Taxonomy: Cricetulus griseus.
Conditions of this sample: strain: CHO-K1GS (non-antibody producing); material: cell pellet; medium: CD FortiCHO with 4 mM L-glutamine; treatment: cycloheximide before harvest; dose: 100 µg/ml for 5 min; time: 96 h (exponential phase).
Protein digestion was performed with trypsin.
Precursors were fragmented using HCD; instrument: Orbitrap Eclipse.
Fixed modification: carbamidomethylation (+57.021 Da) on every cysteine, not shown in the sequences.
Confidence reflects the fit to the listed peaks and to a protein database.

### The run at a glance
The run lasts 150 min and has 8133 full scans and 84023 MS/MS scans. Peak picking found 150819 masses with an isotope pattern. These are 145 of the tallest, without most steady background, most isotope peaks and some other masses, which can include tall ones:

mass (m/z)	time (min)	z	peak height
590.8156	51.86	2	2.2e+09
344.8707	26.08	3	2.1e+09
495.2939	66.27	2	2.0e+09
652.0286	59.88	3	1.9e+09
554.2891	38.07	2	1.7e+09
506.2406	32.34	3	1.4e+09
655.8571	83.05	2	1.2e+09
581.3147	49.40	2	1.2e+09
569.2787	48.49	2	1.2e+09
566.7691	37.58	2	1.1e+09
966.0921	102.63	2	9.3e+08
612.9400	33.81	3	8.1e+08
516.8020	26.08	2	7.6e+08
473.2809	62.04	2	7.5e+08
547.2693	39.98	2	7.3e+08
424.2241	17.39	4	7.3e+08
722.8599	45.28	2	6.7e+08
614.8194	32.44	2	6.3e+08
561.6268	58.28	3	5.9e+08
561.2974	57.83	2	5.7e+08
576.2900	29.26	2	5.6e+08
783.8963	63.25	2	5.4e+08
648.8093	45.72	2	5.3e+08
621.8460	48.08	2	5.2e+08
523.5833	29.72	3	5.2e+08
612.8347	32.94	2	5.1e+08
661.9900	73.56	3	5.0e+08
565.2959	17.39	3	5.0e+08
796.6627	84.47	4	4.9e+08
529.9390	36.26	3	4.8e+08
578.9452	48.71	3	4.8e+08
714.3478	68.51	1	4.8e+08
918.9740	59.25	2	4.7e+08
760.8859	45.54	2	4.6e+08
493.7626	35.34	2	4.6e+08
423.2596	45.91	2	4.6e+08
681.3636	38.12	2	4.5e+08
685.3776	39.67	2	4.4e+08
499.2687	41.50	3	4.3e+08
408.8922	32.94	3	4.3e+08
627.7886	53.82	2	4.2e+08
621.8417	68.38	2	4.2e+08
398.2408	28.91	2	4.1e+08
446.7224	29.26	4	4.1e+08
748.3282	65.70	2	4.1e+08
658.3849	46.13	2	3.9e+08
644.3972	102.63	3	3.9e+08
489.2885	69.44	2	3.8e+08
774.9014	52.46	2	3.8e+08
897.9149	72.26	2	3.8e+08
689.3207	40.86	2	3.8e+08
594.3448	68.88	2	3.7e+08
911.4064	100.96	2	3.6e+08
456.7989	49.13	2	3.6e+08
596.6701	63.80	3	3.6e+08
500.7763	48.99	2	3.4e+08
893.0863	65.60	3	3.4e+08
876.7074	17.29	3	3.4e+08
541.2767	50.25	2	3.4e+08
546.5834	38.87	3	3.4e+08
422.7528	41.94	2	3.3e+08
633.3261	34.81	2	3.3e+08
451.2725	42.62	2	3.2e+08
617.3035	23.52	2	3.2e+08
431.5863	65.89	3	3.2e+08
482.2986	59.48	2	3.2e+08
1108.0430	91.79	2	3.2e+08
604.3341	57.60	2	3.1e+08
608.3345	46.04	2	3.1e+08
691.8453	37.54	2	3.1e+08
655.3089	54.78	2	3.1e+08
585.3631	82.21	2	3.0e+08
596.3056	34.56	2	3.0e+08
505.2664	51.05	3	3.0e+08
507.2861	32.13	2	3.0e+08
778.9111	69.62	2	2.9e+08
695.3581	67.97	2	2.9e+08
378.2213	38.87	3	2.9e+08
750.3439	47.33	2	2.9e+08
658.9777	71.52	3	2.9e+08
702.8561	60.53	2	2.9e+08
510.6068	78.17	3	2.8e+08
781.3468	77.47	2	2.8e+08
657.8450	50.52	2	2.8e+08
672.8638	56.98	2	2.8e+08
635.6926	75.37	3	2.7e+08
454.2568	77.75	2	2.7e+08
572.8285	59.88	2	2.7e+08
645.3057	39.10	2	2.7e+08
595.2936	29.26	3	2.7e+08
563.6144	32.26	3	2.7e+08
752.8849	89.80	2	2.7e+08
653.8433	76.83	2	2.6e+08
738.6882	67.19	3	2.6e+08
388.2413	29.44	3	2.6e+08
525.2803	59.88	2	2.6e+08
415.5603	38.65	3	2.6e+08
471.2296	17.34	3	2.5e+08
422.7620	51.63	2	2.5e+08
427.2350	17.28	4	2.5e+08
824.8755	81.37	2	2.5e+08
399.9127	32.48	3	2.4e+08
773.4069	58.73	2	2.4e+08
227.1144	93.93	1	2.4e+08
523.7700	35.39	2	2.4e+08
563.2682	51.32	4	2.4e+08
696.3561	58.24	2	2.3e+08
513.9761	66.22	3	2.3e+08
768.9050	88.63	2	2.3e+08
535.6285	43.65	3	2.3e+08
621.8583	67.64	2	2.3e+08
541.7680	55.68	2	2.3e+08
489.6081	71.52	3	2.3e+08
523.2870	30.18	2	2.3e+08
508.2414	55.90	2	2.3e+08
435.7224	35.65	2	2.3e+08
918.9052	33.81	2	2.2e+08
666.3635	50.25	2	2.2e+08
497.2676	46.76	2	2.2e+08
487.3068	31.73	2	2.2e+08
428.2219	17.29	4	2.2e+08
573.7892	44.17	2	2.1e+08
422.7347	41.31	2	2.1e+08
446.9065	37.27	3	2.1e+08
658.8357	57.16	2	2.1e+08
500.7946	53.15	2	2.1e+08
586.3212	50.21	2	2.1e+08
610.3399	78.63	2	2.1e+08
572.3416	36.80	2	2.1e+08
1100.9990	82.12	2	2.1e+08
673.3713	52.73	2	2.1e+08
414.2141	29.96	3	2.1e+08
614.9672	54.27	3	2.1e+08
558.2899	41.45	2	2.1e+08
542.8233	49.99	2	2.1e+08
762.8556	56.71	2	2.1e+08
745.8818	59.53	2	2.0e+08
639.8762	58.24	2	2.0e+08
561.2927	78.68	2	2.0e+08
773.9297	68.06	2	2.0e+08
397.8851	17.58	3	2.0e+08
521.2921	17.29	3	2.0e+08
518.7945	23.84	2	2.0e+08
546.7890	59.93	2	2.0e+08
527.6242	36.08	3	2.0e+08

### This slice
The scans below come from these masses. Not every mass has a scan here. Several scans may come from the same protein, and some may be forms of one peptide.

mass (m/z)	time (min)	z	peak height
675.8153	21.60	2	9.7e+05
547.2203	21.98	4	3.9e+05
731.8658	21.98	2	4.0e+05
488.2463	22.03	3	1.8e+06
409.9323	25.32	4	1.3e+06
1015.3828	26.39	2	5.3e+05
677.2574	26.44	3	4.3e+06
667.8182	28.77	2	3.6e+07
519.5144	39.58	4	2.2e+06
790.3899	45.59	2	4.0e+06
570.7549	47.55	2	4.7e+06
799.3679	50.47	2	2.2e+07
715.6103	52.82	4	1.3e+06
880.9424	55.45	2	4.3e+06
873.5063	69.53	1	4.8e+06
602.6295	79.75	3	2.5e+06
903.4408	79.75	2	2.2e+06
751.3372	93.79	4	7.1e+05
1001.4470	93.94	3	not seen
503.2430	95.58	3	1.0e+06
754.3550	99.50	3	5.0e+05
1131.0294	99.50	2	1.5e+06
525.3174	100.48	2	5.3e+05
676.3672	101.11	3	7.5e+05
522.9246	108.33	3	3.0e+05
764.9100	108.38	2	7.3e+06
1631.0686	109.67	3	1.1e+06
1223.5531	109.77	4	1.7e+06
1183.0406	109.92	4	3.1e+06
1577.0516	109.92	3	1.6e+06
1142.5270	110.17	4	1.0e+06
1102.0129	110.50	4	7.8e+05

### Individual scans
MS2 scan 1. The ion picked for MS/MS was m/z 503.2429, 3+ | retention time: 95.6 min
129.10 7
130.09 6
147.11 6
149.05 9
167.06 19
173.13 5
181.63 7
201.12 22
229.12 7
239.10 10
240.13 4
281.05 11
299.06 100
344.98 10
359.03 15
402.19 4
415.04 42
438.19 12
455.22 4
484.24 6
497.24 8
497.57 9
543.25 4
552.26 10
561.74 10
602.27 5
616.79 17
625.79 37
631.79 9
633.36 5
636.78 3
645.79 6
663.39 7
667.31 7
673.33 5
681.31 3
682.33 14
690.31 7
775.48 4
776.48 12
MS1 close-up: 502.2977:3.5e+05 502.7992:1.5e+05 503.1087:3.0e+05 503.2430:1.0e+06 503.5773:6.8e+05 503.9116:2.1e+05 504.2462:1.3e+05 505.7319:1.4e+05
Match: GSIFAVFDSIQSAK + a calcium ion in place of two protons (+37.947 Da) (site open)
Est. probability: 40%
Close rivals: -
From: Lupus La protein homolog (Ssb, G3GU92), if the peptide is right
Marked peaks: y1-H2O at 129.10 | y1-NH3 at 130.09 | y1 at 147.11 | y2-NH3 at 201.12 | b3-H2O at 240.13 | y12^3 at 455.22 | y13^3 at 484.24 | p-H2O^3 at 497.24 | p-H2O^3 M+1 at 497.57 | y10-H2O^2 at 543.25 | y10^2 at 552.26 | y11-H2O^2 at 616.79 | y11^2 at 625.79 | y6 at 633.36 | y12-H2O^2 at 673.33 | y12^2 at 682.33

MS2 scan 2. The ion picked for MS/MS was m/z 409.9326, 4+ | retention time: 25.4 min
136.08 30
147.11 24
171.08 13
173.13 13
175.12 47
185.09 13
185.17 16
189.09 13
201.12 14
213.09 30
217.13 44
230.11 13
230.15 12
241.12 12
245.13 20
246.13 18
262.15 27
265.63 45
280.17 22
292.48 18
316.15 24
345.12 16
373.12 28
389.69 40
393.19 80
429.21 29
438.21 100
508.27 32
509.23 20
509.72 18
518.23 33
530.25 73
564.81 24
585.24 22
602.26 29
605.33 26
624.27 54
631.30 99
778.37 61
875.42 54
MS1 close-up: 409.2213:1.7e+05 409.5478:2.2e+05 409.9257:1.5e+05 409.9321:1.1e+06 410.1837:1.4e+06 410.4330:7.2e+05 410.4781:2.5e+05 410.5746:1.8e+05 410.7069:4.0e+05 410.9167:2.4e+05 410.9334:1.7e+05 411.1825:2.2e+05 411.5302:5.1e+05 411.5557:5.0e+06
Match: CTKPDCPFTHMSR
Est. probability: 99%
Close rivals: -
From: Zinc finger CCCH domain-containing protein 14 (Zc3h14, A0A8C2M7M1)
Marked peaks: y1 at 175.12 | int(PD-CO) at 185.09 | int(PD) at 213.09 | int(TK) at 230.15 | y2-NH3 at 245.13 | y2 at 262.15 | y4^2 at 265.63 | y7^3 at 292.48 | y5^2 at 316.15 | int(PDC) at 373.12 | y6^2 at 389.69 | y3 at 393.19 | y7-H2O^2 at 429.21 | y7^2 at 438.21 | y8-H2O^2 at 509.23 | y8-NH3^2 at 509.72 | y8^2 at 518.23 | y4 at 530.25 | b5-NH3 at 585.24 | b5 at 602.26 | y10^2 at 624.27 | y5 at 631.30 | y6 at 778.37 | y7 at 875.42

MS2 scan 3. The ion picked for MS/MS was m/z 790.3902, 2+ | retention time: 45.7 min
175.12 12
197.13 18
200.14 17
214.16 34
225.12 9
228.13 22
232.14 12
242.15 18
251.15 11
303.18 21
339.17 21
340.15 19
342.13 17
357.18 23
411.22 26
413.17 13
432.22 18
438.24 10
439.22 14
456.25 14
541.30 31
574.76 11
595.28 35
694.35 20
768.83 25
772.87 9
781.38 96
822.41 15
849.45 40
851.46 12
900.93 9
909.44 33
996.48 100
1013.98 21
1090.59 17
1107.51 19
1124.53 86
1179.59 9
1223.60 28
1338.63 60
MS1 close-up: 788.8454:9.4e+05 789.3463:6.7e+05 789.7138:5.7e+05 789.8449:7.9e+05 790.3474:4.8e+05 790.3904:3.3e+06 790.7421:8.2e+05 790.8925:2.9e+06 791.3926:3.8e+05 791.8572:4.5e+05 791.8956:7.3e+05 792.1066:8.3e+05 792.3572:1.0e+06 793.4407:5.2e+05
Match: QLDVQSSQVYEAGR
Est. probability: 99%
Close rivals: -
From: Zinc finger CCCH domain-containing protein 14 (Zc3h14, A0A8C2M7M1)
Marked peaks: y1 at 175.12 | int(VQ-CO) at 200.14 | a2 at 214.16 | b2-NH3 at 225.12 | int(VQ) at 228.13 | y2 at 232.14 | b2 at 242.15 | y3 at 303.18 | b3-H2O at 339.17 | b3-NH3 at 340.15 | b3 at 357.18 | y4 at 432.22 | b4-H2O at 438.24 | b4-NH3 at 439.22 | b4 at 456.25 | y5 at 595.28 | y6 at 694.35 | p-H2O^2 at 781.38 | y7 at 822.41 | y8 at 909.44 | y9 at 996.48 | y10-NH3 at 1107.51 | y10 at 1124.53 | y11 at 1223.60 | y12 at 1338.63

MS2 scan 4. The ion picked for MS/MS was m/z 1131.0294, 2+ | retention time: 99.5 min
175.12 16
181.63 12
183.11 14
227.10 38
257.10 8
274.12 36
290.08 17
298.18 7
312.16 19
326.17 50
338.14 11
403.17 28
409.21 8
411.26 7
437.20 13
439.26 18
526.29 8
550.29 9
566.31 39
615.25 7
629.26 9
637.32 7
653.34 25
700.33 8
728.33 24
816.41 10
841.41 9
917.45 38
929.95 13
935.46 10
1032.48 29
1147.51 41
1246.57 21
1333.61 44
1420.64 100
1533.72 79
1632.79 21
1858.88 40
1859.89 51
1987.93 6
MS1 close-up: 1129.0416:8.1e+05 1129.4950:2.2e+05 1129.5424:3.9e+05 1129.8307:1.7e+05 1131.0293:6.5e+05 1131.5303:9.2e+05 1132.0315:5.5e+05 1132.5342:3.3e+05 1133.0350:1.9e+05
Match: LCEPEVLSSVDDTYSPFFR
Est. probability: 99%
Close rivals: -
From: Zinc finger CCCH domain-containing protein 14 (Zc3h14, A0A8C2M7M1)
Marked peaks: y1 at 175.12 | int(EP) at 227.10 | b2 at 274.12 | int(CE) at 290.08 | int(PEV) at 326.17 | b3 at 403.17 | int(PEVL) at 439.26 | int(PEVLS) at 526.29 | y4 at 566.31 | b5 at 629.26 | y5 at 653.34 | a6 at 700.33 | b6 at 728.33 | y6 at 816.41 | b7 at 841.41 | y7 at 917.45 | y16^2 at 929.95 | y8 at 1032.48 | y9 at 1147.51 | y10 at 1246.57 | y11 at 1333.61 | y12 at 1420.64 | y13 at 1533.72 | y14 at 1632.79 | y16 at 1858.88 | y16 M+1 at 1859.89 | y17 at 1987.93

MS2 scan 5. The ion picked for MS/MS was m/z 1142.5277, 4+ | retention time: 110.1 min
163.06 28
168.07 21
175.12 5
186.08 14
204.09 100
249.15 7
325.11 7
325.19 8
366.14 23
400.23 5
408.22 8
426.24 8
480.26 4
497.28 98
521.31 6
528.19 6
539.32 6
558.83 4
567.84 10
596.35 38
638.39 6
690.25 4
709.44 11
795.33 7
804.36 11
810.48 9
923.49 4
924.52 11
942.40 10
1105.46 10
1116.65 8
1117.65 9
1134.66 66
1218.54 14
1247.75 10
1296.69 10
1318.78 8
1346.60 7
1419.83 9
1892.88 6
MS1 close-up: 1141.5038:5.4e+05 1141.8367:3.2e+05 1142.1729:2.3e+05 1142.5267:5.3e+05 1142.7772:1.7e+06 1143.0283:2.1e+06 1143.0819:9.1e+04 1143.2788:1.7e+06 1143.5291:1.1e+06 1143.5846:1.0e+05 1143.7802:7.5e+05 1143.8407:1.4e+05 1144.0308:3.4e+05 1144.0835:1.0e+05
Match: no peptide assigned

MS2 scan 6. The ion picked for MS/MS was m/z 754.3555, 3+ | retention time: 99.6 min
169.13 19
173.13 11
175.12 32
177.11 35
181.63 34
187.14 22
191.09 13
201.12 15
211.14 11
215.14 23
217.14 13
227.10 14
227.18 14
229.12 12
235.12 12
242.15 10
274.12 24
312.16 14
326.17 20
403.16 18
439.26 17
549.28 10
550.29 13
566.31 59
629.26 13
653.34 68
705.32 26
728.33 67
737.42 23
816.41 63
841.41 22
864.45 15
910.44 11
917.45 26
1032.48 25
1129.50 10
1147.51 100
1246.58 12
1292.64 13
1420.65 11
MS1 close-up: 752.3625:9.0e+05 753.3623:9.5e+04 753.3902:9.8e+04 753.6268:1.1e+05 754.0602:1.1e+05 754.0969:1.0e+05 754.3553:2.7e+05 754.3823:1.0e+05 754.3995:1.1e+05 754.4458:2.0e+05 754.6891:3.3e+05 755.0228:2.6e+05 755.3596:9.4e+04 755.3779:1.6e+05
Same neutral mass as scan 4, in a different charge state and at about the same time. Recurring here: that scan's y4, y5, y6, y7, y8, y9, y10 and y12.
Match: LCEPEVLSSVDDTYSPFFR
Est. probability: 99%
Close rivals: -
From: Zinc finger CCCH domain-containing protein 14 (Zc3h14, A0A8C2M7M1)
Marked peaks: int(LS-CO) at 173.13 | y1 at 175.12 | int(LS) at 201.12 | int(EP) at 227.10 | int(EV) at 229.12 | b2 at 274.12 | int(PEV) at 326.17 | b3 at 403.16 | int(PEVL) at 439.26 | y4-NH3 at 549.28 | y4 at 566.31 | b5 at 629.26 | y5 at 653.34 | b6 at 728.33 | y6 at 816.41 | b7 at 841.41 | b8-H2O at 910.44 | y7 at 917.45 | y8 at 1032.48 | y9-H2O at 1129.50 | y9 at 1147.51 | y10 at 1246.58 | y12 at 1420.65

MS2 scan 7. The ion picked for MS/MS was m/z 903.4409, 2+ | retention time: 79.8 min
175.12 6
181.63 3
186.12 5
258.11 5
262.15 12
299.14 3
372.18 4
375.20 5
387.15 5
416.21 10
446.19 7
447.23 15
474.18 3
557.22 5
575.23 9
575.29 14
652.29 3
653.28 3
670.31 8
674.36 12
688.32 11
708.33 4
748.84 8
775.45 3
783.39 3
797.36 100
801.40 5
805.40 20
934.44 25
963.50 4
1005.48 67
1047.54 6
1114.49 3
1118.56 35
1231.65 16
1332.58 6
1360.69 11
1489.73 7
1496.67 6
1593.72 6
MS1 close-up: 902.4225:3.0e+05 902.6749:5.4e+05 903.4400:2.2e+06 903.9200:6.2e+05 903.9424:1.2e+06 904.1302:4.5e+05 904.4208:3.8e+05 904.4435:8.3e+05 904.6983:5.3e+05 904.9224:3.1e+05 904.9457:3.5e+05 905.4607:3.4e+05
Match: TSQEELIAEMVQGQSR
Est. probability: 99%
Close rivals: -
From: Zinc finger CCCH domain-containing protein 14 (Zc3h14, A0A8C2M7M1)
Marked peaks: y1 at 175.12 | int(QE) at 258.11 | y2 at 262.15 | b3-H2O at 299.14 | int(EEL) at 372.18 | int(QEE) at 387.15 | b4 at 446.19 | y4 at 447.23 | int(SQEE) at 474.18 | b5-H2O at 557.22 | b5 at 575.23 | y5 at 575.29 | b6-H2O at 670.31 | y6 at 674.36 | b6 at 688.32 | b7-H2O at 783.39 | b7 at 801.40 | y7 at 805.40 | y8 at 934.44 | y9 at 1005.48 | y10 at 1118.56 | y11 at 1231.65 | y12 at 1360.69 | y13 at 1489.73
Apparently also in the isolation window: NVPPGLDEYNPFSDSR (2+), giving y6 at 708.33 | y9 at 1114.49 | y13 at 1496.67 | y14 at 1593.72

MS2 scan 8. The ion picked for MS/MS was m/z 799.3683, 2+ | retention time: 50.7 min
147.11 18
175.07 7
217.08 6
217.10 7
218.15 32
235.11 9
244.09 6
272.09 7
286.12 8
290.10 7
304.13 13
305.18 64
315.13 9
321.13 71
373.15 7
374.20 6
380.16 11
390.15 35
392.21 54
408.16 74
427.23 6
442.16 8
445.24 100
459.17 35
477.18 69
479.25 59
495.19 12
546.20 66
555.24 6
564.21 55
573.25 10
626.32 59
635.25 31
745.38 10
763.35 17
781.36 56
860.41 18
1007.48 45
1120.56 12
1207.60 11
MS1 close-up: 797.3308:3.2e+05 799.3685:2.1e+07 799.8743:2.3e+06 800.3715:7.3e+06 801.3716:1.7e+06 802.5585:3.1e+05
Match: SSDTSIFDSNVPSNK
Est. probability: 90%
Close rivals: -
From: Zinc finger CCCH domain-containing protein 14 (Zc3h14, A0A8C2M7M1)
Marked peaks: y1 at 147.11 | b2 at 175.07 | b3-H2O at 272.09 | b3 at 290.10 | y4-H2O at 427.23 | y4 at 445.24 | b6-H2O at 573.25 | y7 at 745.38 | y8 at 860.41 | y9 at 1007.48 | y10 at 1120.56 | y11 at 1207.60

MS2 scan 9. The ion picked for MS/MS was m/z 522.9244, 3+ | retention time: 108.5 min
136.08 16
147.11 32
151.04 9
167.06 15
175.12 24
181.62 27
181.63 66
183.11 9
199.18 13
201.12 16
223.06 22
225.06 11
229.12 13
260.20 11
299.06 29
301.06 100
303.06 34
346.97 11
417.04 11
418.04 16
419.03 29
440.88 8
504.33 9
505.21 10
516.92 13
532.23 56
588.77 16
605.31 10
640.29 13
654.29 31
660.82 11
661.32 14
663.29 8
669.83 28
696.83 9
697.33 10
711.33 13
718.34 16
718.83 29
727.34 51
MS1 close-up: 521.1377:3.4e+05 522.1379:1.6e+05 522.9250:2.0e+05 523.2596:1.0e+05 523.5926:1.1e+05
Match: LDEGWVPLDIMIK plus a calcium ion in place of two protons (+37.947 Da), site not determined
Est. probability: 90%
Close rivals: -
From: Lupus La protein homolog (Ssb, G3GU92)
Marked peaks: y1 at 147.11 | a2 at 201.12 | b2 at 229.12 | y2 at 260.20 | y4 at 504.33 | p-H2O^3 at 516.92 | y10^2 at 605.31 | y11-H2O^2 at 660.82 | y11-H2O^2 M+1 at 661.32 | y11^2 at 669.83 | y12-H2O^2 at 718.34 | y12-NH3^2 at 718.83 | y12^2 at 727.34

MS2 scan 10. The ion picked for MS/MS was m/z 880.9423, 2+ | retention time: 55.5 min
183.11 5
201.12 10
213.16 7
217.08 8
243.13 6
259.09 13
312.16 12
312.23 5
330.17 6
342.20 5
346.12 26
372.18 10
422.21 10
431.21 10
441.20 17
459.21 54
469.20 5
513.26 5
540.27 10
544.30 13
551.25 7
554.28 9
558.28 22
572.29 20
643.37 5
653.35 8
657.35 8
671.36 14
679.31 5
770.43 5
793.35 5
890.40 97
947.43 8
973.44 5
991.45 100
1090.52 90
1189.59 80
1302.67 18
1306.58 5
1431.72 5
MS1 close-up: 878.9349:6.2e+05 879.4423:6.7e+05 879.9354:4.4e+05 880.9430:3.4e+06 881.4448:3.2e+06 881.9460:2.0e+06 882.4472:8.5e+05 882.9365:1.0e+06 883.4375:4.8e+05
Match: LSEEIVVTPNQESGMK
Est. probability: 99%
Close rivals: -
From: Zinc finger CCCH domain-containing protein 14 (Zc3h14, A0A8C2M7M1)
Marked peaks: b2-H2O at 183.11 | b2 at 201.12 | int(IV) at 213.16 | int(SE) at 217.08 | int(EI) at 243.13 | int(EE) at 259.09 | b3-H2O at 312.16 | int(IVV) at 312.23 | b3 at 330.17 | int(EIV) at 342.20 | int(SEE) at 346.12 | int(EEI) at 372.18 | y4 at 422.21 | a4 at 431.21 | b4-H2O at 441.20 | b4 at 459.21 | int(PNQE) at 469.20 | a5 at 544.30 | y5 at 551.25 | b5-H2O at 554.28 | b5 at 572.29 | a6 at 643.37 | b6-H2O at 653.35 | b6 at 671.36 | y6 at 679.31 | b7 at 770.43 | y7 at 793.35 | y8 at 890.40 | y9-H2O at 973.44 | y9 at 991.45 | y10 at 1090.52 | y11 at 1189.59 | y12 at 1302.67 | y13 at 1431.72

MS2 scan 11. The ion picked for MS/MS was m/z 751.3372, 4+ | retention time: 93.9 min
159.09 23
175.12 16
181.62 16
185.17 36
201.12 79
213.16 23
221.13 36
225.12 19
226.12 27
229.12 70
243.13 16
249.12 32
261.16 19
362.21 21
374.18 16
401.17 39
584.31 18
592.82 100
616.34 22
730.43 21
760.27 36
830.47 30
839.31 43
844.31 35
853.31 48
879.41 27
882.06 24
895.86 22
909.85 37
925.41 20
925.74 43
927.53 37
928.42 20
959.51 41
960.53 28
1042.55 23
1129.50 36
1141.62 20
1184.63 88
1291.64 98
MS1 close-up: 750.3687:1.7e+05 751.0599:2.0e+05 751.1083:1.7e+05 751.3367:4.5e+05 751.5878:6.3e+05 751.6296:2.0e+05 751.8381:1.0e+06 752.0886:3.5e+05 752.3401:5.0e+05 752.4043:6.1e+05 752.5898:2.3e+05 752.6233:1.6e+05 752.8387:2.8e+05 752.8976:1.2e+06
Match: VEMGTSSQNDVDMSWIPQETLNQINK with a calcium ion in place of two protons (+37.947 Da) (unlocalised)
Est. probability: 40%
Close rivals: -
From: Translocon-associated protein subunit alpha (Ssr1, A0A8C2QQ39), if the peptide is right
Marked peaks: W immonium at 159.09 | a2 at 201.12 | b2 at 229.12 | y2 at 261.16 | y10-NH3^2 at 584.31 | y10^2 at 592.82 | y5 at 616.34 | y7 at 830.47 | y8 at 959.51 | y10 at 1184.63

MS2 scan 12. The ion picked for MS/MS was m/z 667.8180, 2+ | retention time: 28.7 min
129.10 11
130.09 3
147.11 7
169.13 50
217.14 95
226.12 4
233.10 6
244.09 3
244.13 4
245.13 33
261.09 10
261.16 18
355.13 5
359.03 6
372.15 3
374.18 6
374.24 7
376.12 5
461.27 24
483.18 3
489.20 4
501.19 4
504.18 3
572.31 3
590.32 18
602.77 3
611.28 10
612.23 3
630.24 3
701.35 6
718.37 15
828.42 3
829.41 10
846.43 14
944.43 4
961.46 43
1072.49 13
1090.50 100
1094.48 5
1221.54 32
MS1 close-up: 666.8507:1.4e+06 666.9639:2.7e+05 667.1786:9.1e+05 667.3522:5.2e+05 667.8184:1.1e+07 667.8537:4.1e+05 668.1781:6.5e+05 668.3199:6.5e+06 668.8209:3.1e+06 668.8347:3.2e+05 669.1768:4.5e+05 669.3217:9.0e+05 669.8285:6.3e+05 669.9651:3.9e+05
Match: IMEDQQESLNK
Est. probability: 99%
Close rivals: -
From: Lupus La protein homolog (Ssb, G3GU92)
Marked peaks: y1-H2O at 129.10 | y1-NH3 at 130.09 | y1 at 147.11 | a2 at 217.14 | int(ME-CO) at 233.10 | int(DQ) at 244.09 | y2-NH3 at 244.13 | b2 at 245.13 | int(ME) at 261.09 | y2 at 261.16 | int(DQQ) at 372.15 | b3 at 374.18 | y3 at 374.24 | int(MED) at 376.12 | y4 at 461.27 | b4 at 489.20 | int(EDQQ) at 501.19 | int(MEDQ) at 504.18 | y5-H2O at 572.31 | y5 at 590.32 | y10-NH3^2 at 602.77 | y10^2 at 611.28 | y6-NH3 at 701.35 | y6 at 718.37 | y7-H2O at 828.42 | y7-NH3 at 829.41 | y7 at 846.43 | y8-NH3 at 944.43 | y8 at 961.46 | y9-H2O at 1072.49 | y9 at 1090.50 | y10 at 1221.54

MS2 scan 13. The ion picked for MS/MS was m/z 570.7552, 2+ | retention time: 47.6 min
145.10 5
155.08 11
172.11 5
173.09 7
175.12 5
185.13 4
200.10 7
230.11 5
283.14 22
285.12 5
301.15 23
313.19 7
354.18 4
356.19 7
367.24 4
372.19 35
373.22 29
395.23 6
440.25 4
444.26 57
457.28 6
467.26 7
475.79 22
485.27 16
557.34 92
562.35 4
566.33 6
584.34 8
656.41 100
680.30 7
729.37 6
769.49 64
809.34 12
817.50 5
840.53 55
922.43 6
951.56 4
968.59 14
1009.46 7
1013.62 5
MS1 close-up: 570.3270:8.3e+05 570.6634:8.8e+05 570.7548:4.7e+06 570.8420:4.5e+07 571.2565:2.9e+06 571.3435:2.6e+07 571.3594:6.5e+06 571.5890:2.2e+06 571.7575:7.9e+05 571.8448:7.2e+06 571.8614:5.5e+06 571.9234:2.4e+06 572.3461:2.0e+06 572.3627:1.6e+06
Match: MSIEDENFR
Est. probability: 90%
Close rivals: -
From: Zinc finger CCCH domain-containing protein 14 (Zc3h14, A0A8C2M7M1)
Marked peaks: y1 at 175.12 | y4^2 at 283.14 | y5 at 680.30 | y6 at 809.34 | y7 at 922.43 | y8 at 1009.46
Apparently also in the isolation window: ATQALVLAPTR (2+), giving b2 at 173.09 | b3 at 301.15 | b4 at 372.19 | y3 at 373.22 | y4 at 444.26 | b5 at 485.27 | y5 at 557.34 | b6 at 584.34 | y6 at 656.41 | y7 at 769.49 | y8 at 840.53 | y9 at 968.59

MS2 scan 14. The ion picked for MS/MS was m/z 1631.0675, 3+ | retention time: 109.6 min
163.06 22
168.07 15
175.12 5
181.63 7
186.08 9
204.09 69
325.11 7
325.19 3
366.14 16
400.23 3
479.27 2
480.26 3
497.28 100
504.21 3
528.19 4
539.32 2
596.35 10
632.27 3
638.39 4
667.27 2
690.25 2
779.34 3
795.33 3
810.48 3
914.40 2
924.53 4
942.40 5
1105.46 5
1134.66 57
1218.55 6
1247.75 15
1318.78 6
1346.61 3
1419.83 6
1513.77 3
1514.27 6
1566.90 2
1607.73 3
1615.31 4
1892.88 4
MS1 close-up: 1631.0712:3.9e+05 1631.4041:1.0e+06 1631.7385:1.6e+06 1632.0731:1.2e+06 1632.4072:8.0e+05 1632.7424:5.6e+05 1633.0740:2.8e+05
Match: YPQDYQFYIQN[Glycan:HexNAc2Hex9]FTALPLNTIVPPQR
Est. probability: 90%
Close rivals: -
From: Translocon-associated protein subunit alpha (Ssr1, A0A8C2QQ39)
Marked peaks: HexNAc-2H2O at 168.07 | y1 at 175.12 | HexNAc-H2O at 186.08 | HexNAc at 204.09 | int(PLN) at 325.19 | HexHexNAc at 366.14 | y3 at 400.23 | y4-H2O at 479.27 | y4-NH3 at 480.26 | y4 at 497.28 | b4 at 504.21 | Hex2HexNAc at 528.19 | int(PLNTI) at 539.32 | y5 at 596.35 | int(PQDYQ) at 632.27 | int(PLNTIV) at 638.39 | b5 at 667.27 | int(PQDYQF) at 779.34 | b6 at 795.33 | y7 at 810.48 | a7 at 914.40 | y8 at 924.53 | b7 at 942.40 | b8 at 1105.46 | y10 at 1134.66 | b9 at 1218.55 | y11 at 1247.75 | y12 at 1318.78 | b10 at 1346.61 | y13 at 1419.83 | Y0^2 at 1513.77 | Y0^2 M+1 at 1514.27 | y14 at 1566.90 | b12 at 1607.73 | Y1^2 at 1615.31 | b15 at 1892.88

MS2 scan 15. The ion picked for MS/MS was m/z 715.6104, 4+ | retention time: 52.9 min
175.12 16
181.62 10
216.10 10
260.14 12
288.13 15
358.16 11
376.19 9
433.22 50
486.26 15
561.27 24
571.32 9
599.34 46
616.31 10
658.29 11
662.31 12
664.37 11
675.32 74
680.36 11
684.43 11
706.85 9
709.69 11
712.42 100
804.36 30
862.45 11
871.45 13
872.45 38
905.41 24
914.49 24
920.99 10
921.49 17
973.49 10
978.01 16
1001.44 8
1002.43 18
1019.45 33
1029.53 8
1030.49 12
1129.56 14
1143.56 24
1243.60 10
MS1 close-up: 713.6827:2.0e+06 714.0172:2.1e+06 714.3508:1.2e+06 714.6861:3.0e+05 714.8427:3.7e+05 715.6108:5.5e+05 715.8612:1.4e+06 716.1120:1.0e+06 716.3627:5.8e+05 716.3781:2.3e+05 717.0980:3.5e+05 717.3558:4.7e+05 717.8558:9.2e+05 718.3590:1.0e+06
Match: KEDIIIPFNKEPETSVNTENQGSNR
Est. probability: 99%
Close rivals: -
From: Uncharacterized protein C9orf85 homolog isoform X1 (C3H9orf85, A0A9J7FNK4)
Marked peaks: y1 at 175.12 | int(NT) at 216.10 | int(EDI) at 358.16 | y3 at 376.19 | y4 at 433.22 | b4 at 486.26 | y5 at 561.27 | b5 at 599.34 | int(PFNKE) at 616.31 | y6-NH3 at 658.29 | b11^2 at 664.37 | y6 at 675.32 | a6 at 684.43 | b6 at 712.42 | y7 at 804.36 | b15-H2O^2 at 862.45 | b15^2 at 871.45 | y8 at 905.41 | b16^2 at 920.99 | b16^2 M+1 at 921.49 | b17^2 at 978.01 | y9-H2O at 1001.44 | y9-NH3 at 1002.43 | y9 at 1019.45

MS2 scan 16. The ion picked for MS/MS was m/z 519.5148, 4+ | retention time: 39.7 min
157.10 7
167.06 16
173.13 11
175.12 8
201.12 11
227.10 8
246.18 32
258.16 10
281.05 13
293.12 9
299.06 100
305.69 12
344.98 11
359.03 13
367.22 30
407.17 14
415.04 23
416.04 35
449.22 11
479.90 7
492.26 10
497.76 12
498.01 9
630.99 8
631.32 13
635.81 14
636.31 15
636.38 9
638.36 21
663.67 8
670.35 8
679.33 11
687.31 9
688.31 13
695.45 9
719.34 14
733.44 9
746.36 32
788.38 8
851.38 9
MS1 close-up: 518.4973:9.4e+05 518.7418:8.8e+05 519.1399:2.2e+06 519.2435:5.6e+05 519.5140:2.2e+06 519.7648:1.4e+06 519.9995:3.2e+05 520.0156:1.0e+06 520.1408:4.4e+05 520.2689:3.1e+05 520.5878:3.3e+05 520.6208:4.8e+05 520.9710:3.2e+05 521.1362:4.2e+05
Match: no reliable match

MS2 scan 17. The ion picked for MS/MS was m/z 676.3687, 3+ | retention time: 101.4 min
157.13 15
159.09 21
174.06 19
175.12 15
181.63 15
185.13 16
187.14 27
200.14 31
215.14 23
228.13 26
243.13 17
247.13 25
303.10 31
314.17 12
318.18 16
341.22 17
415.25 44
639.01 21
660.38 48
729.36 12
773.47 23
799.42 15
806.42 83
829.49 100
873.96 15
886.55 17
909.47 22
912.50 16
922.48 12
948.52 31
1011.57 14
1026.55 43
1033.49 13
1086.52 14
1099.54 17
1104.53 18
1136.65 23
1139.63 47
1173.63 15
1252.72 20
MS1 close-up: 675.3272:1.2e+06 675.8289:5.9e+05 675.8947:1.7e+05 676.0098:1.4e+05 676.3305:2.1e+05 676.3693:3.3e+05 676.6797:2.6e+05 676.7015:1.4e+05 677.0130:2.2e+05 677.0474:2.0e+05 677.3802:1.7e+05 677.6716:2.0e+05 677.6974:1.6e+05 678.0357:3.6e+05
Match: EQIKLDEGWVPLDIMIK
Est. probability: 60%
Close rivals: -
From: Lupus La protein homolog (Ssb, G3GU92), if the peptide is right
Marked peaks: W immonium at 159.09 | y7^2 at 415.25 | y7 at 829.49 | b9 at 1099.54

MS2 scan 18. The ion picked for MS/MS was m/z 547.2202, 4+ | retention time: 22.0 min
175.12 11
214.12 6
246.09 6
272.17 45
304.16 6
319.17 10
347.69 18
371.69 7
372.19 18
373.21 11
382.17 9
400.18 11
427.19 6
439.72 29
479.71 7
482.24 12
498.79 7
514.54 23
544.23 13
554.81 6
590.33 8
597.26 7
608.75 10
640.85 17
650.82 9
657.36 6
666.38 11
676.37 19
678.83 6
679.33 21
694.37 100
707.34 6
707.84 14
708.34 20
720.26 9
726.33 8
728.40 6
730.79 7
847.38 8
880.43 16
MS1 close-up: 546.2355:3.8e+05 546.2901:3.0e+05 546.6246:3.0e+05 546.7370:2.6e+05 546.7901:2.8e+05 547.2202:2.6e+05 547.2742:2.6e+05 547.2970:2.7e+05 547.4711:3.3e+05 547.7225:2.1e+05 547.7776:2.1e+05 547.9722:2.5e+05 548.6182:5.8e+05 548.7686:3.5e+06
Match: RFSHDGEEEEEDEDYGSR
Est. probability: 90%
Close rivals: -
From: Zinc finger CCCH domain-containing protein 14 (Zc3h14, A0A8C2M7M1)
Marked peaks: y1 at 175.12 | y3 at 319.17 | b8^2 at 479.71 | y4 at 482.24 | b9^2 at 544.23 | y5 at 597.26 | b10^2 at 608.75 | b12^2 at 730.79
Apparently also in the isolation window: GGVGEPGGGPGPR (2+), giving b3 at 214.12 | y2 at 272.17 | b5 at 400.18 | y8 at 694.37 | y10 at 880.43

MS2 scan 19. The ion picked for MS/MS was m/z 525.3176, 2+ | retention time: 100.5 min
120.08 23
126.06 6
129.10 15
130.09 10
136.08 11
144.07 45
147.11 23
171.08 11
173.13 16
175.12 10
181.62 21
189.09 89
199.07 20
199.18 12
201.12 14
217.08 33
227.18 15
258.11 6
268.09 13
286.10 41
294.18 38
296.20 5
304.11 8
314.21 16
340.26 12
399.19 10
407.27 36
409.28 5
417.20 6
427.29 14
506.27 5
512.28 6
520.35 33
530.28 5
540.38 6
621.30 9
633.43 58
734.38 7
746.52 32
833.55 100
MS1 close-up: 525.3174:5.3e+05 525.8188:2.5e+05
Match: DTSLLILFK
Est. probability: 99%
Close rivals: -
From: Lupus La protein homolog (Ssb, G3GU92)
Marked peaks: F immonium at 120.08 | y1-H2O at 129.10 | y1-NH3 at 130.09 | y1 at 147.11 | int(SL-CO) at 173.13 | a2 at 189.09 | b2-H2O at 199.07 | int(LL-CO) at 199.18 | int(SL) at 201.12 | b2 at 217.08 | int(LL) at 227.18 | b3-H2O at 286.10 | y2 at 294.18 | int(SLL-H2O) at 296.20 | b3 at 304.11 | int(SLL) at 314.21 | int(LLI) at 340.26 | b4-H2O at 399.19 | y3 at 407.27 | b4 at 417.20 | int(SLLI) at 427.29 | b5-H2O at 512.28 | y4 at 520.35 | b5 at 530.28 | y5 at 633.43 | y6 at 746.52 | y7 at 833.55

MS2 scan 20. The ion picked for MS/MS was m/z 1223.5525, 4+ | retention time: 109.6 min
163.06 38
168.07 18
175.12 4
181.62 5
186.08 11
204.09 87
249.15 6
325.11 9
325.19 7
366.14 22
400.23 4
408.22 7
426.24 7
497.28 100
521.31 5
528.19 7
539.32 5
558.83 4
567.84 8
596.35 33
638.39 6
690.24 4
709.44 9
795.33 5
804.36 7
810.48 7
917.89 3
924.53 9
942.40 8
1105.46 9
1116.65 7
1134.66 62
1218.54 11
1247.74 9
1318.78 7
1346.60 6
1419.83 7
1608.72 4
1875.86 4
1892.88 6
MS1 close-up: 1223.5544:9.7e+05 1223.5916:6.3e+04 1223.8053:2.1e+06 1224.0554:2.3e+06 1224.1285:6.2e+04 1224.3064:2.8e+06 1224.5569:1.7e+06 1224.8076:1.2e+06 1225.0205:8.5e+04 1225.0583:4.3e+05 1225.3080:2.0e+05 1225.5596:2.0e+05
Match: unknown

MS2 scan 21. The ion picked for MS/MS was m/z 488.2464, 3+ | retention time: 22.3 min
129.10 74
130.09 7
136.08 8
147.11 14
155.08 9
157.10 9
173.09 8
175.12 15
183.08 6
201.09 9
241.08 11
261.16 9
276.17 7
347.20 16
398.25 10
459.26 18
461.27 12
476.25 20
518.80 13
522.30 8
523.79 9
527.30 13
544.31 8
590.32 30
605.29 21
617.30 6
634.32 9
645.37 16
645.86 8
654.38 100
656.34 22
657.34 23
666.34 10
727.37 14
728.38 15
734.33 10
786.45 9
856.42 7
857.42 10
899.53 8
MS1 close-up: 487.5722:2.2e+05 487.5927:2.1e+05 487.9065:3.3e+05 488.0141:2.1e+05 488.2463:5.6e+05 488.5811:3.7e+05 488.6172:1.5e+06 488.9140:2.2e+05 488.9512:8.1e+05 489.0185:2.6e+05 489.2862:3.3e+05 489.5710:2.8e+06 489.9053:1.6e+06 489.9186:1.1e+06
Relative to scan 12, this peptide measures about 128.10 Da heavier. Recurring here: that scan's y1, y2, y4 and y5. Shifted by that mass: scan 12's b4 to 617.30 (b5 here).
Match: KIMEDQQESLNK
Est. probability: 90%
Close rivals: -
From: Lupus La protein homolog (Ssb, G3GU92)
Marked peaks: y1-H2O at 129.10 | y1-NH3 at 130.09 | y1 at 147.11 | y2 at 261.16 | y4 at 461.27 | y5 at 590.32 | b5 at 617.30
Apparently also in the isolation window: RQLEEAEEEATR (3+), giving y1 at 175.12 | y2 at 276.17 | y3 at 347.20 | b3 at 398.25 | y4 at 476.25 | b4 at 527.30 | y5 at 605.29 | b5 at 656.34 | b6 at 727.37 | y6 at 734.33 | b7 at 856.42

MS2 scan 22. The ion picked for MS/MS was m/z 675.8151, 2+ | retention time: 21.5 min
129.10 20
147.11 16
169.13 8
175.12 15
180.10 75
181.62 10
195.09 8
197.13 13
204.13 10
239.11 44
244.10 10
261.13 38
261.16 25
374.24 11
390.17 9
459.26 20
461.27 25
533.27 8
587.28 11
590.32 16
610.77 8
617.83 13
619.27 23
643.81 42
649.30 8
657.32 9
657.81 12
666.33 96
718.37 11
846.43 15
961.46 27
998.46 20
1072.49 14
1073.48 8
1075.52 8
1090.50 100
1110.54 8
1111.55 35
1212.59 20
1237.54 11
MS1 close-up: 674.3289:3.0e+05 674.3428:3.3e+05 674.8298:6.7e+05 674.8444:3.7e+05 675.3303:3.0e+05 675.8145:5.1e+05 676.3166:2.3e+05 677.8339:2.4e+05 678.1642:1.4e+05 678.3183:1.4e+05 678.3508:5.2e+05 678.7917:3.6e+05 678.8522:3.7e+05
Compared with scan 12, the neutral mass is about 15.99 Da heavier. The peaks in common include scan 12's y2, y3, y4, y5, y6, y7, y8 and y9. Moved by the same mass, divided by the ion's charge: scan 12's b2 to 261.13, b3 to 390.17, y10 to 1237.54, y10^2 to 619.27.
Match: IM[Oxidation]EDQQESLNK
Est. probability: 99%
Close rivals: -
From: Lupus La protein homolog (Ssb, G3GU92)
Marked peaks: y1-H2O at 129.10 | y1 at 147.11 | b2-CH4SO at 197.13 | b2 at 261.13 | y2 at 261.16 | y3 at 374.24 | b3 at 390.17 | y4 at 461.27 | y10-CH4SO^2 at 587.28 | y5 at 590.32 | y10-NH3^2 at 610.77 | y10^2 at 619.27 | p-CH4SO^2 at 643.81 | y6 at 718.37 | y7 at 846.43 | y8 at 961.46 | y9-H2O at 1072.49 | y9-NH3 at 1073.48 | y9 at 1090.50 | y10 at 1237.54

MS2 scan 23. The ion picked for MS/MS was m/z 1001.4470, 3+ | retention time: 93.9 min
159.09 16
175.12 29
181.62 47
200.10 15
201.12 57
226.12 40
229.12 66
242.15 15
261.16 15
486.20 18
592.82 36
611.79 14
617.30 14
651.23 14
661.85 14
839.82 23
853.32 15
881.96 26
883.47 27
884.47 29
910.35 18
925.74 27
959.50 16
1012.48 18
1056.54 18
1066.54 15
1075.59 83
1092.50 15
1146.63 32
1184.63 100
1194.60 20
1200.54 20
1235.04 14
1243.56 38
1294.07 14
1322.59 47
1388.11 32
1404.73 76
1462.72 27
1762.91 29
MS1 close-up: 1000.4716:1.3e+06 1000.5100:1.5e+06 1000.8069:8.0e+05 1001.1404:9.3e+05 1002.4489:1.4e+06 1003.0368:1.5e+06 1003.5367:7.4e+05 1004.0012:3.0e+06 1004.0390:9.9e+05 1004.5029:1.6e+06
Match: VEMGTSSQNDVDMSWIPQETLNQINK and a calcium ion in place of two protons (+37.947 Da), position not fixed by the fragments
Est. probability: 40%
Close rivals: -
From: Translocon-associated protein subunit alpha (Ssr1, A0A8C2QQ39), if the peptide is right
Marked peaks: W immonium at 159.09 | a2 at 201.12 | b2 at 229.12 | y2 at 261.16 | y10^2 at 592.82 | y10 at 1184.63

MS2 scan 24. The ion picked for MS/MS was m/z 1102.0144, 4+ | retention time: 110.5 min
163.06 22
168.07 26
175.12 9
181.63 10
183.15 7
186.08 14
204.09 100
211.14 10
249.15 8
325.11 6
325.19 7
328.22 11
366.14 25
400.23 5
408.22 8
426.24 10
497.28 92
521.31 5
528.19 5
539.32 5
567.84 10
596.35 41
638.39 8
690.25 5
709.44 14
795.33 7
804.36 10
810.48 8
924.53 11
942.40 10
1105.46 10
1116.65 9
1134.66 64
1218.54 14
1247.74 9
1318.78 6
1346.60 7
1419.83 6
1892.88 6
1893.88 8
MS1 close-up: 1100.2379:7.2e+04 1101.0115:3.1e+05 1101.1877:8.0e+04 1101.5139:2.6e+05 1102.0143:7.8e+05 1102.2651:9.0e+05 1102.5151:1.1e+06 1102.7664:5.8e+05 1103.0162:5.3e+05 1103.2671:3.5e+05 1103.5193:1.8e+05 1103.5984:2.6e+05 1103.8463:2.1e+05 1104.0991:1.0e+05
Match: no reliable match

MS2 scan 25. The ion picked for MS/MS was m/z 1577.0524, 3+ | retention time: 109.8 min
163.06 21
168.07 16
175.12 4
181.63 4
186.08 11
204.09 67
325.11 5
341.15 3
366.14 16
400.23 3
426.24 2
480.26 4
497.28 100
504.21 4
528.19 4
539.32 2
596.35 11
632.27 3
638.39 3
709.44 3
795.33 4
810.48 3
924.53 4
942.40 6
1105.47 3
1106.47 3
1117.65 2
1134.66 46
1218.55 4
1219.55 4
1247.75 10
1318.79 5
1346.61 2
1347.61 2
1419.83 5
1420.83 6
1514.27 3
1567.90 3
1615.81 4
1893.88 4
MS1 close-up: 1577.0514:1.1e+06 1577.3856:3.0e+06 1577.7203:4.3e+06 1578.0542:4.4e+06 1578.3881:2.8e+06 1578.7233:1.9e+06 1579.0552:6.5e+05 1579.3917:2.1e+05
Match: no peptide assigned

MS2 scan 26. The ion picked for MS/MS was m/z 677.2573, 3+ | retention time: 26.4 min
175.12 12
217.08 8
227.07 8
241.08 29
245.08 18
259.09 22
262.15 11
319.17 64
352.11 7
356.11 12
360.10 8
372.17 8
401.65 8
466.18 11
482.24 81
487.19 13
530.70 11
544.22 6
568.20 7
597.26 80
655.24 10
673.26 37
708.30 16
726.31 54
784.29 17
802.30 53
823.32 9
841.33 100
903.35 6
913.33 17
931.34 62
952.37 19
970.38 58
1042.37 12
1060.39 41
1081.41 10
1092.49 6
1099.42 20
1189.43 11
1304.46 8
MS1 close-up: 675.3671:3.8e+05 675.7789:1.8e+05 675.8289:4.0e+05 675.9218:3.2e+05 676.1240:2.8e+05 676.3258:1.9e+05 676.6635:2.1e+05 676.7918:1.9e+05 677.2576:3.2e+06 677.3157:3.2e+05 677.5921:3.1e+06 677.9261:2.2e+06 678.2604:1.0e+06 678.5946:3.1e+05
Against scan 18, this peptide measures about 156.10 Da lighter. Recurring here: scan 18's y1, y3, y4 and y5. Shifted by that mass, divided by the ion's charge: scan 18's b8^2 to 401.65 (b7^2 here), b9^2 to 466.18 (b8^2 here), b10^2 to 530.70 (b9^2 here).
Match: FSHDGEEEEEDEDYGSR
Est. probability: 99%
Close rivals: -
From: Zinc finger CCCH domain-containing protein 14 (Zc3h14, A0A8C2M7M1)
Marked peaks: y1 at 175.12 | int(ED-CO) at 217.08 | int(ED-H2O) at 227.07 | int(EE-H2O) at 241.08 | int(ED) at 245.08 | int(EE) at 259.09 | y2 at 262.15 | y3 at 319.17 | int(DED) at 360.10 | b3 at 372.17 | b7^2 at 401.65 | b8^2 at 466.18 | y4 at 482.24 | b4 at 487.19 | b9^2 at 530.70 | b5 at 544.22 | y5 at 597.26 | b6-H2O at 655.24 | b6 at 673.26 | y6-H2O at 708.30 | y6 at 726.31 | b7-H2O at 784.29 | b7 at 802.30 | y7-H2O at 823.32 | y7 at 841.33 | a8 at 903.35 | b8-H2O at 913.33 | b8 at 931.34 | y8-H2O at 952.37 | y8 at 970.38 | b9-H2O at 1042.37 | b9 at 1060.39 | y9-H2O at 1081.41 | y9 at 1099.42 | b10 at 1189.43 | b11 at 1304.46

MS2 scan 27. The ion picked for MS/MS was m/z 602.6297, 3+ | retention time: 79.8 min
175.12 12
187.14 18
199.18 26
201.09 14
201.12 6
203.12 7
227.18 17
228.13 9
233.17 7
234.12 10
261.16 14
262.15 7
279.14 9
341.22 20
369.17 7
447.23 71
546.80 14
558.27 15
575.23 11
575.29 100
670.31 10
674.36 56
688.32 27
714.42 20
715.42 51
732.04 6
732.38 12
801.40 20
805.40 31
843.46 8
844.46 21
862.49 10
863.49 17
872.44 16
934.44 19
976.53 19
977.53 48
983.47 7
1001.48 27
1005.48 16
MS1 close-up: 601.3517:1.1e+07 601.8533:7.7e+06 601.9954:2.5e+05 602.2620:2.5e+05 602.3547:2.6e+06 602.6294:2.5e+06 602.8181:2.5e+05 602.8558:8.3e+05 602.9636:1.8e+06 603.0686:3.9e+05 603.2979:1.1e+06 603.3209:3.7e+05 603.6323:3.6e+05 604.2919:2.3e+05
Same neutral mass as scan 7, in a different charge state and at about the same time. The peaks in common include that scan's y1, y2, y4, y5, y6, y7, y8 and y9.
Match: TSQEELIAEMVQGQSR
Est. probability: 99%
Close rivals: -
From: Zinc finger CCCH domain-containing protein 14 (Zc3h14, A0A8C2M7M1)
Marked peaks: y1 at 175.12 | int(LI-CO) at 199.18 | int(AE) at 201.09 | int(LI) at 227.18 | int(VQ) at 228.13 | y2 at 262.15 | y5-H2O^2 at 279.14 | y4 at 447.23 | y5-NH3 at 558.27 | b5 at 575.23 | y5 at 575.29 | b6-H2O at 670.31 | y6 at 674.36 | b6 at 688.32 | b7 at 801.40 | y7 at 805.40 | b8 at 872.44 | y8 at 934.44 | b9-H2O at 983.47 | b9 at 1001.48 | y9 at 1005.48

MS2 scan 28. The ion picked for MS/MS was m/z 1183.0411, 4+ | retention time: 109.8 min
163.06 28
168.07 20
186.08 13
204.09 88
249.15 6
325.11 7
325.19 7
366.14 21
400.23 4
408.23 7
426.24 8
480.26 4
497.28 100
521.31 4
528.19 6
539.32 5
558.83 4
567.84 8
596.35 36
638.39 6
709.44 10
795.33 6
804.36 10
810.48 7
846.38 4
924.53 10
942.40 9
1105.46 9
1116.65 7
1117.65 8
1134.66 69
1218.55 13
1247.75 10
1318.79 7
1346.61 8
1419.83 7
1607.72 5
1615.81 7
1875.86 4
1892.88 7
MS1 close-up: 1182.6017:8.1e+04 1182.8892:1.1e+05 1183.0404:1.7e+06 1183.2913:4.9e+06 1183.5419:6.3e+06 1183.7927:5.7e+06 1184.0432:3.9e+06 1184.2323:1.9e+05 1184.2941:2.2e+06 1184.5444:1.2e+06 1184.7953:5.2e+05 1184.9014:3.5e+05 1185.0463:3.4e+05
Match: no reliable match

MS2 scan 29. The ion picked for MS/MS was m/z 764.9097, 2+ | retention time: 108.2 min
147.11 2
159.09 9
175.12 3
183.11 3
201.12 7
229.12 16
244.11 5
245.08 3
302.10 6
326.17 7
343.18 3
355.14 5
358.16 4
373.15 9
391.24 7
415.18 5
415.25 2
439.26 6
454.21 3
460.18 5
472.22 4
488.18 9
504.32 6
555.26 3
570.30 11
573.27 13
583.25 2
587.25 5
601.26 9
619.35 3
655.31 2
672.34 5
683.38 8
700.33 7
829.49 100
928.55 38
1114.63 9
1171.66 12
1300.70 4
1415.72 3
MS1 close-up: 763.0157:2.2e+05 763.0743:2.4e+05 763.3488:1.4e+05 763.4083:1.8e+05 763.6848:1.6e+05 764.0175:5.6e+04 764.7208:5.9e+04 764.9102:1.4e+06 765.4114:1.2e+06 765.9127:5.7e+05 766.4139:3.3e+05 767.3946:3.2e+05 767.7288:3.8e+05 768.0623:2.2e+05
Compared with scan 9, this peptide measures about 37.95 Da lighter. Shared peaks include that scan's b2, y1 and y4.
Match: LDEGWVPLDIMIK
Est. probability: 99%
Close rivals: -
From: Lupus La protein homolog (Ssb, G3GU92)
Marked peaks: y1 at 147.11 | W immonium at 159.09 | a2 at 201.12 | b2 at 229.12 | int(GW) at 244.11 | int(DE) at 245.08 | int(DEG) at 302.10 | int(PLD) at 326.17 | int(GWV) at 343.18 | int(EGW-H2O) at 355.14 | b3 at 358.16 | int(EGW) at 373.15 | y3 at 391.24 | b4 at 415.18 | y7^2 at 415.25 | int(PLDI) at 439.26 | int(EGWV) at 472.22 | int(DEGW) at 488.18 | y4 at 504.32 | int(PLDIM) at 570.30 | a5 at 573.27 | b5-H2O at 583.25 | b5 at 601.26 | y5 at 619.35 | a6 at 672.34 | int(PLDIMI) at 683.38 | b6 at 700.33 | y7 at 829.49 | y8 at 928.55 | y9 at 1114.63 | y10 at 1171.66 | y11 at 1300.70 | y12 at 1415.72

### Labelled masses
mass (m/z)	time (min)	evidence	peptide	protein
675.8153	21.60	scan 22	IM[Oxidation]EDQQESLNK	Ssb
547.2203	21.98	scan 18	RFSHDGEEEEEDEDYGSR	Zc3h14
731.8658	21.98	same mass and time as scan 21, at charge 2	KIMEDQQESLNK	Ssb
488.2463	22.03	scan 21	KIMEDQQESLNK	Ssb
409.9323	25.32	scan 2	CTKPDCPFTHMSR	Zc3h14
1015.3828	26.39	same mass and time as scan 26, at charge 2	FSHDGEEEEEDEDYGSR	Zc3h14
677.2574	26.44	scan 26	FSHDGEEEEEDEDYGSR	Zc3h14
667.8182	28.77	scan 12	IMEDQQESLNK	Ssb
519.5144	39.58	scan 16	unassigned	-
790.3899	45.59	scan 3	QLDVQSSQVYEAGR	Zc3h14
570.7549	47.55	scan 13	MSIEDENFR	Zc3h14
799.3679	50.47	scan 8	SSDTSIFDSNVPSNK	Zc3h14
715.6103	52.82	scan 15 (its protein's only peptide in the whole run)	KEDIIIPFNKEPETSVNTENQGSNR	C3H9orf85 (rests on one peptide)
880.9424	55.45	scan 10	LSEEIVVTPNQESGMK	Zc3h14
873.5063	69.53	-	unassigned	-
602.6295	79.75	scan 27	TSQEELIAEMVQGQSR	Zc3h14
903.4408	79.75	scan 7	TSQEELIAEMVQGQSR	Zc3h14
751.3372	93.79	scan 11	VEMGTSSQNDVDMSWIPQETLNQINK, carrying a calcium ion in place of two protons (+37.947 Da) at an undetermined site (only a guess)	Ssr1, if the peptide is right
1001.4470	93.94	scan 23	VEMGTSSQNDVDMSWIPQETLNQINK and a calcium ion in place of two protons (+37.947 Da), position not fixed by the fragments (only a guess)	Ssr1, if the peptide is right
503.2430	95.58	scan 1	GSIFAVFDSIQSAK plus a calcium ion in place of two protons (+37.947 Da), site not determined (only a guess)	Ssb, if the peptide is right
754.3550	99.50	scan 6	LCEPEVLSSVDDTYSPFFR	Zc3h14
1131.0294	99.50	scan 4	LCEPEVLSSVDDTYSPFFR	Zc3h14
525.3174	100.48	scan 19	DTSLLILFK	Ssb
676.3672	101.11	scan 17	EQIKLDEGWVPLDIMIK (uncertain)	Ssb, if the peptide is right
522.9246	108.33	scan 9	LDEGWVPLDIMIK with a calcium ion in place of two protons (+37.947 Da); the site is not settled	Ssb
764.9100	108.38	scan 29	LDEGWVPLDIMIK	Ssb
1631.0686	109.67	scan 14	YPQDYQFYIQN[Glycan:HexNAc2Hex9]FTALPLNTIVPPQR	Ssr1
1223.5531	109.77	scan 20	unassigned	-
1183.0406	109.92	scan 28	unassigned	-
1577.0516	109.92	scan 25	unassigned	-
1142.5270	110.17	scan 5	unassigned	-
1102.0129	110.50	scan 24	unassigned	-

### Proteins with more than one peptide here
- Scans 2, 3, 4, 6, 7, 8, 10, 13, 18, 26 and 27: 9 peptides of Zinc finger CCCH domain-containing protein 14 (Zc3h14, A0A8C2M7M1). These scans cover residues 85-99, 246-278, 284-292, 307-324, 389-404, 474-489 and 647-659 of its 736 residues.
- Scans 9, 12, 19, 21, 22 and 29: 4 peptides of Lupus La protein homolog (Ssb, G3GU92). These scans cover residues 42-54, 177-185 and 316-327 of its 407 residues. Scans 1 and 17 may belong here too.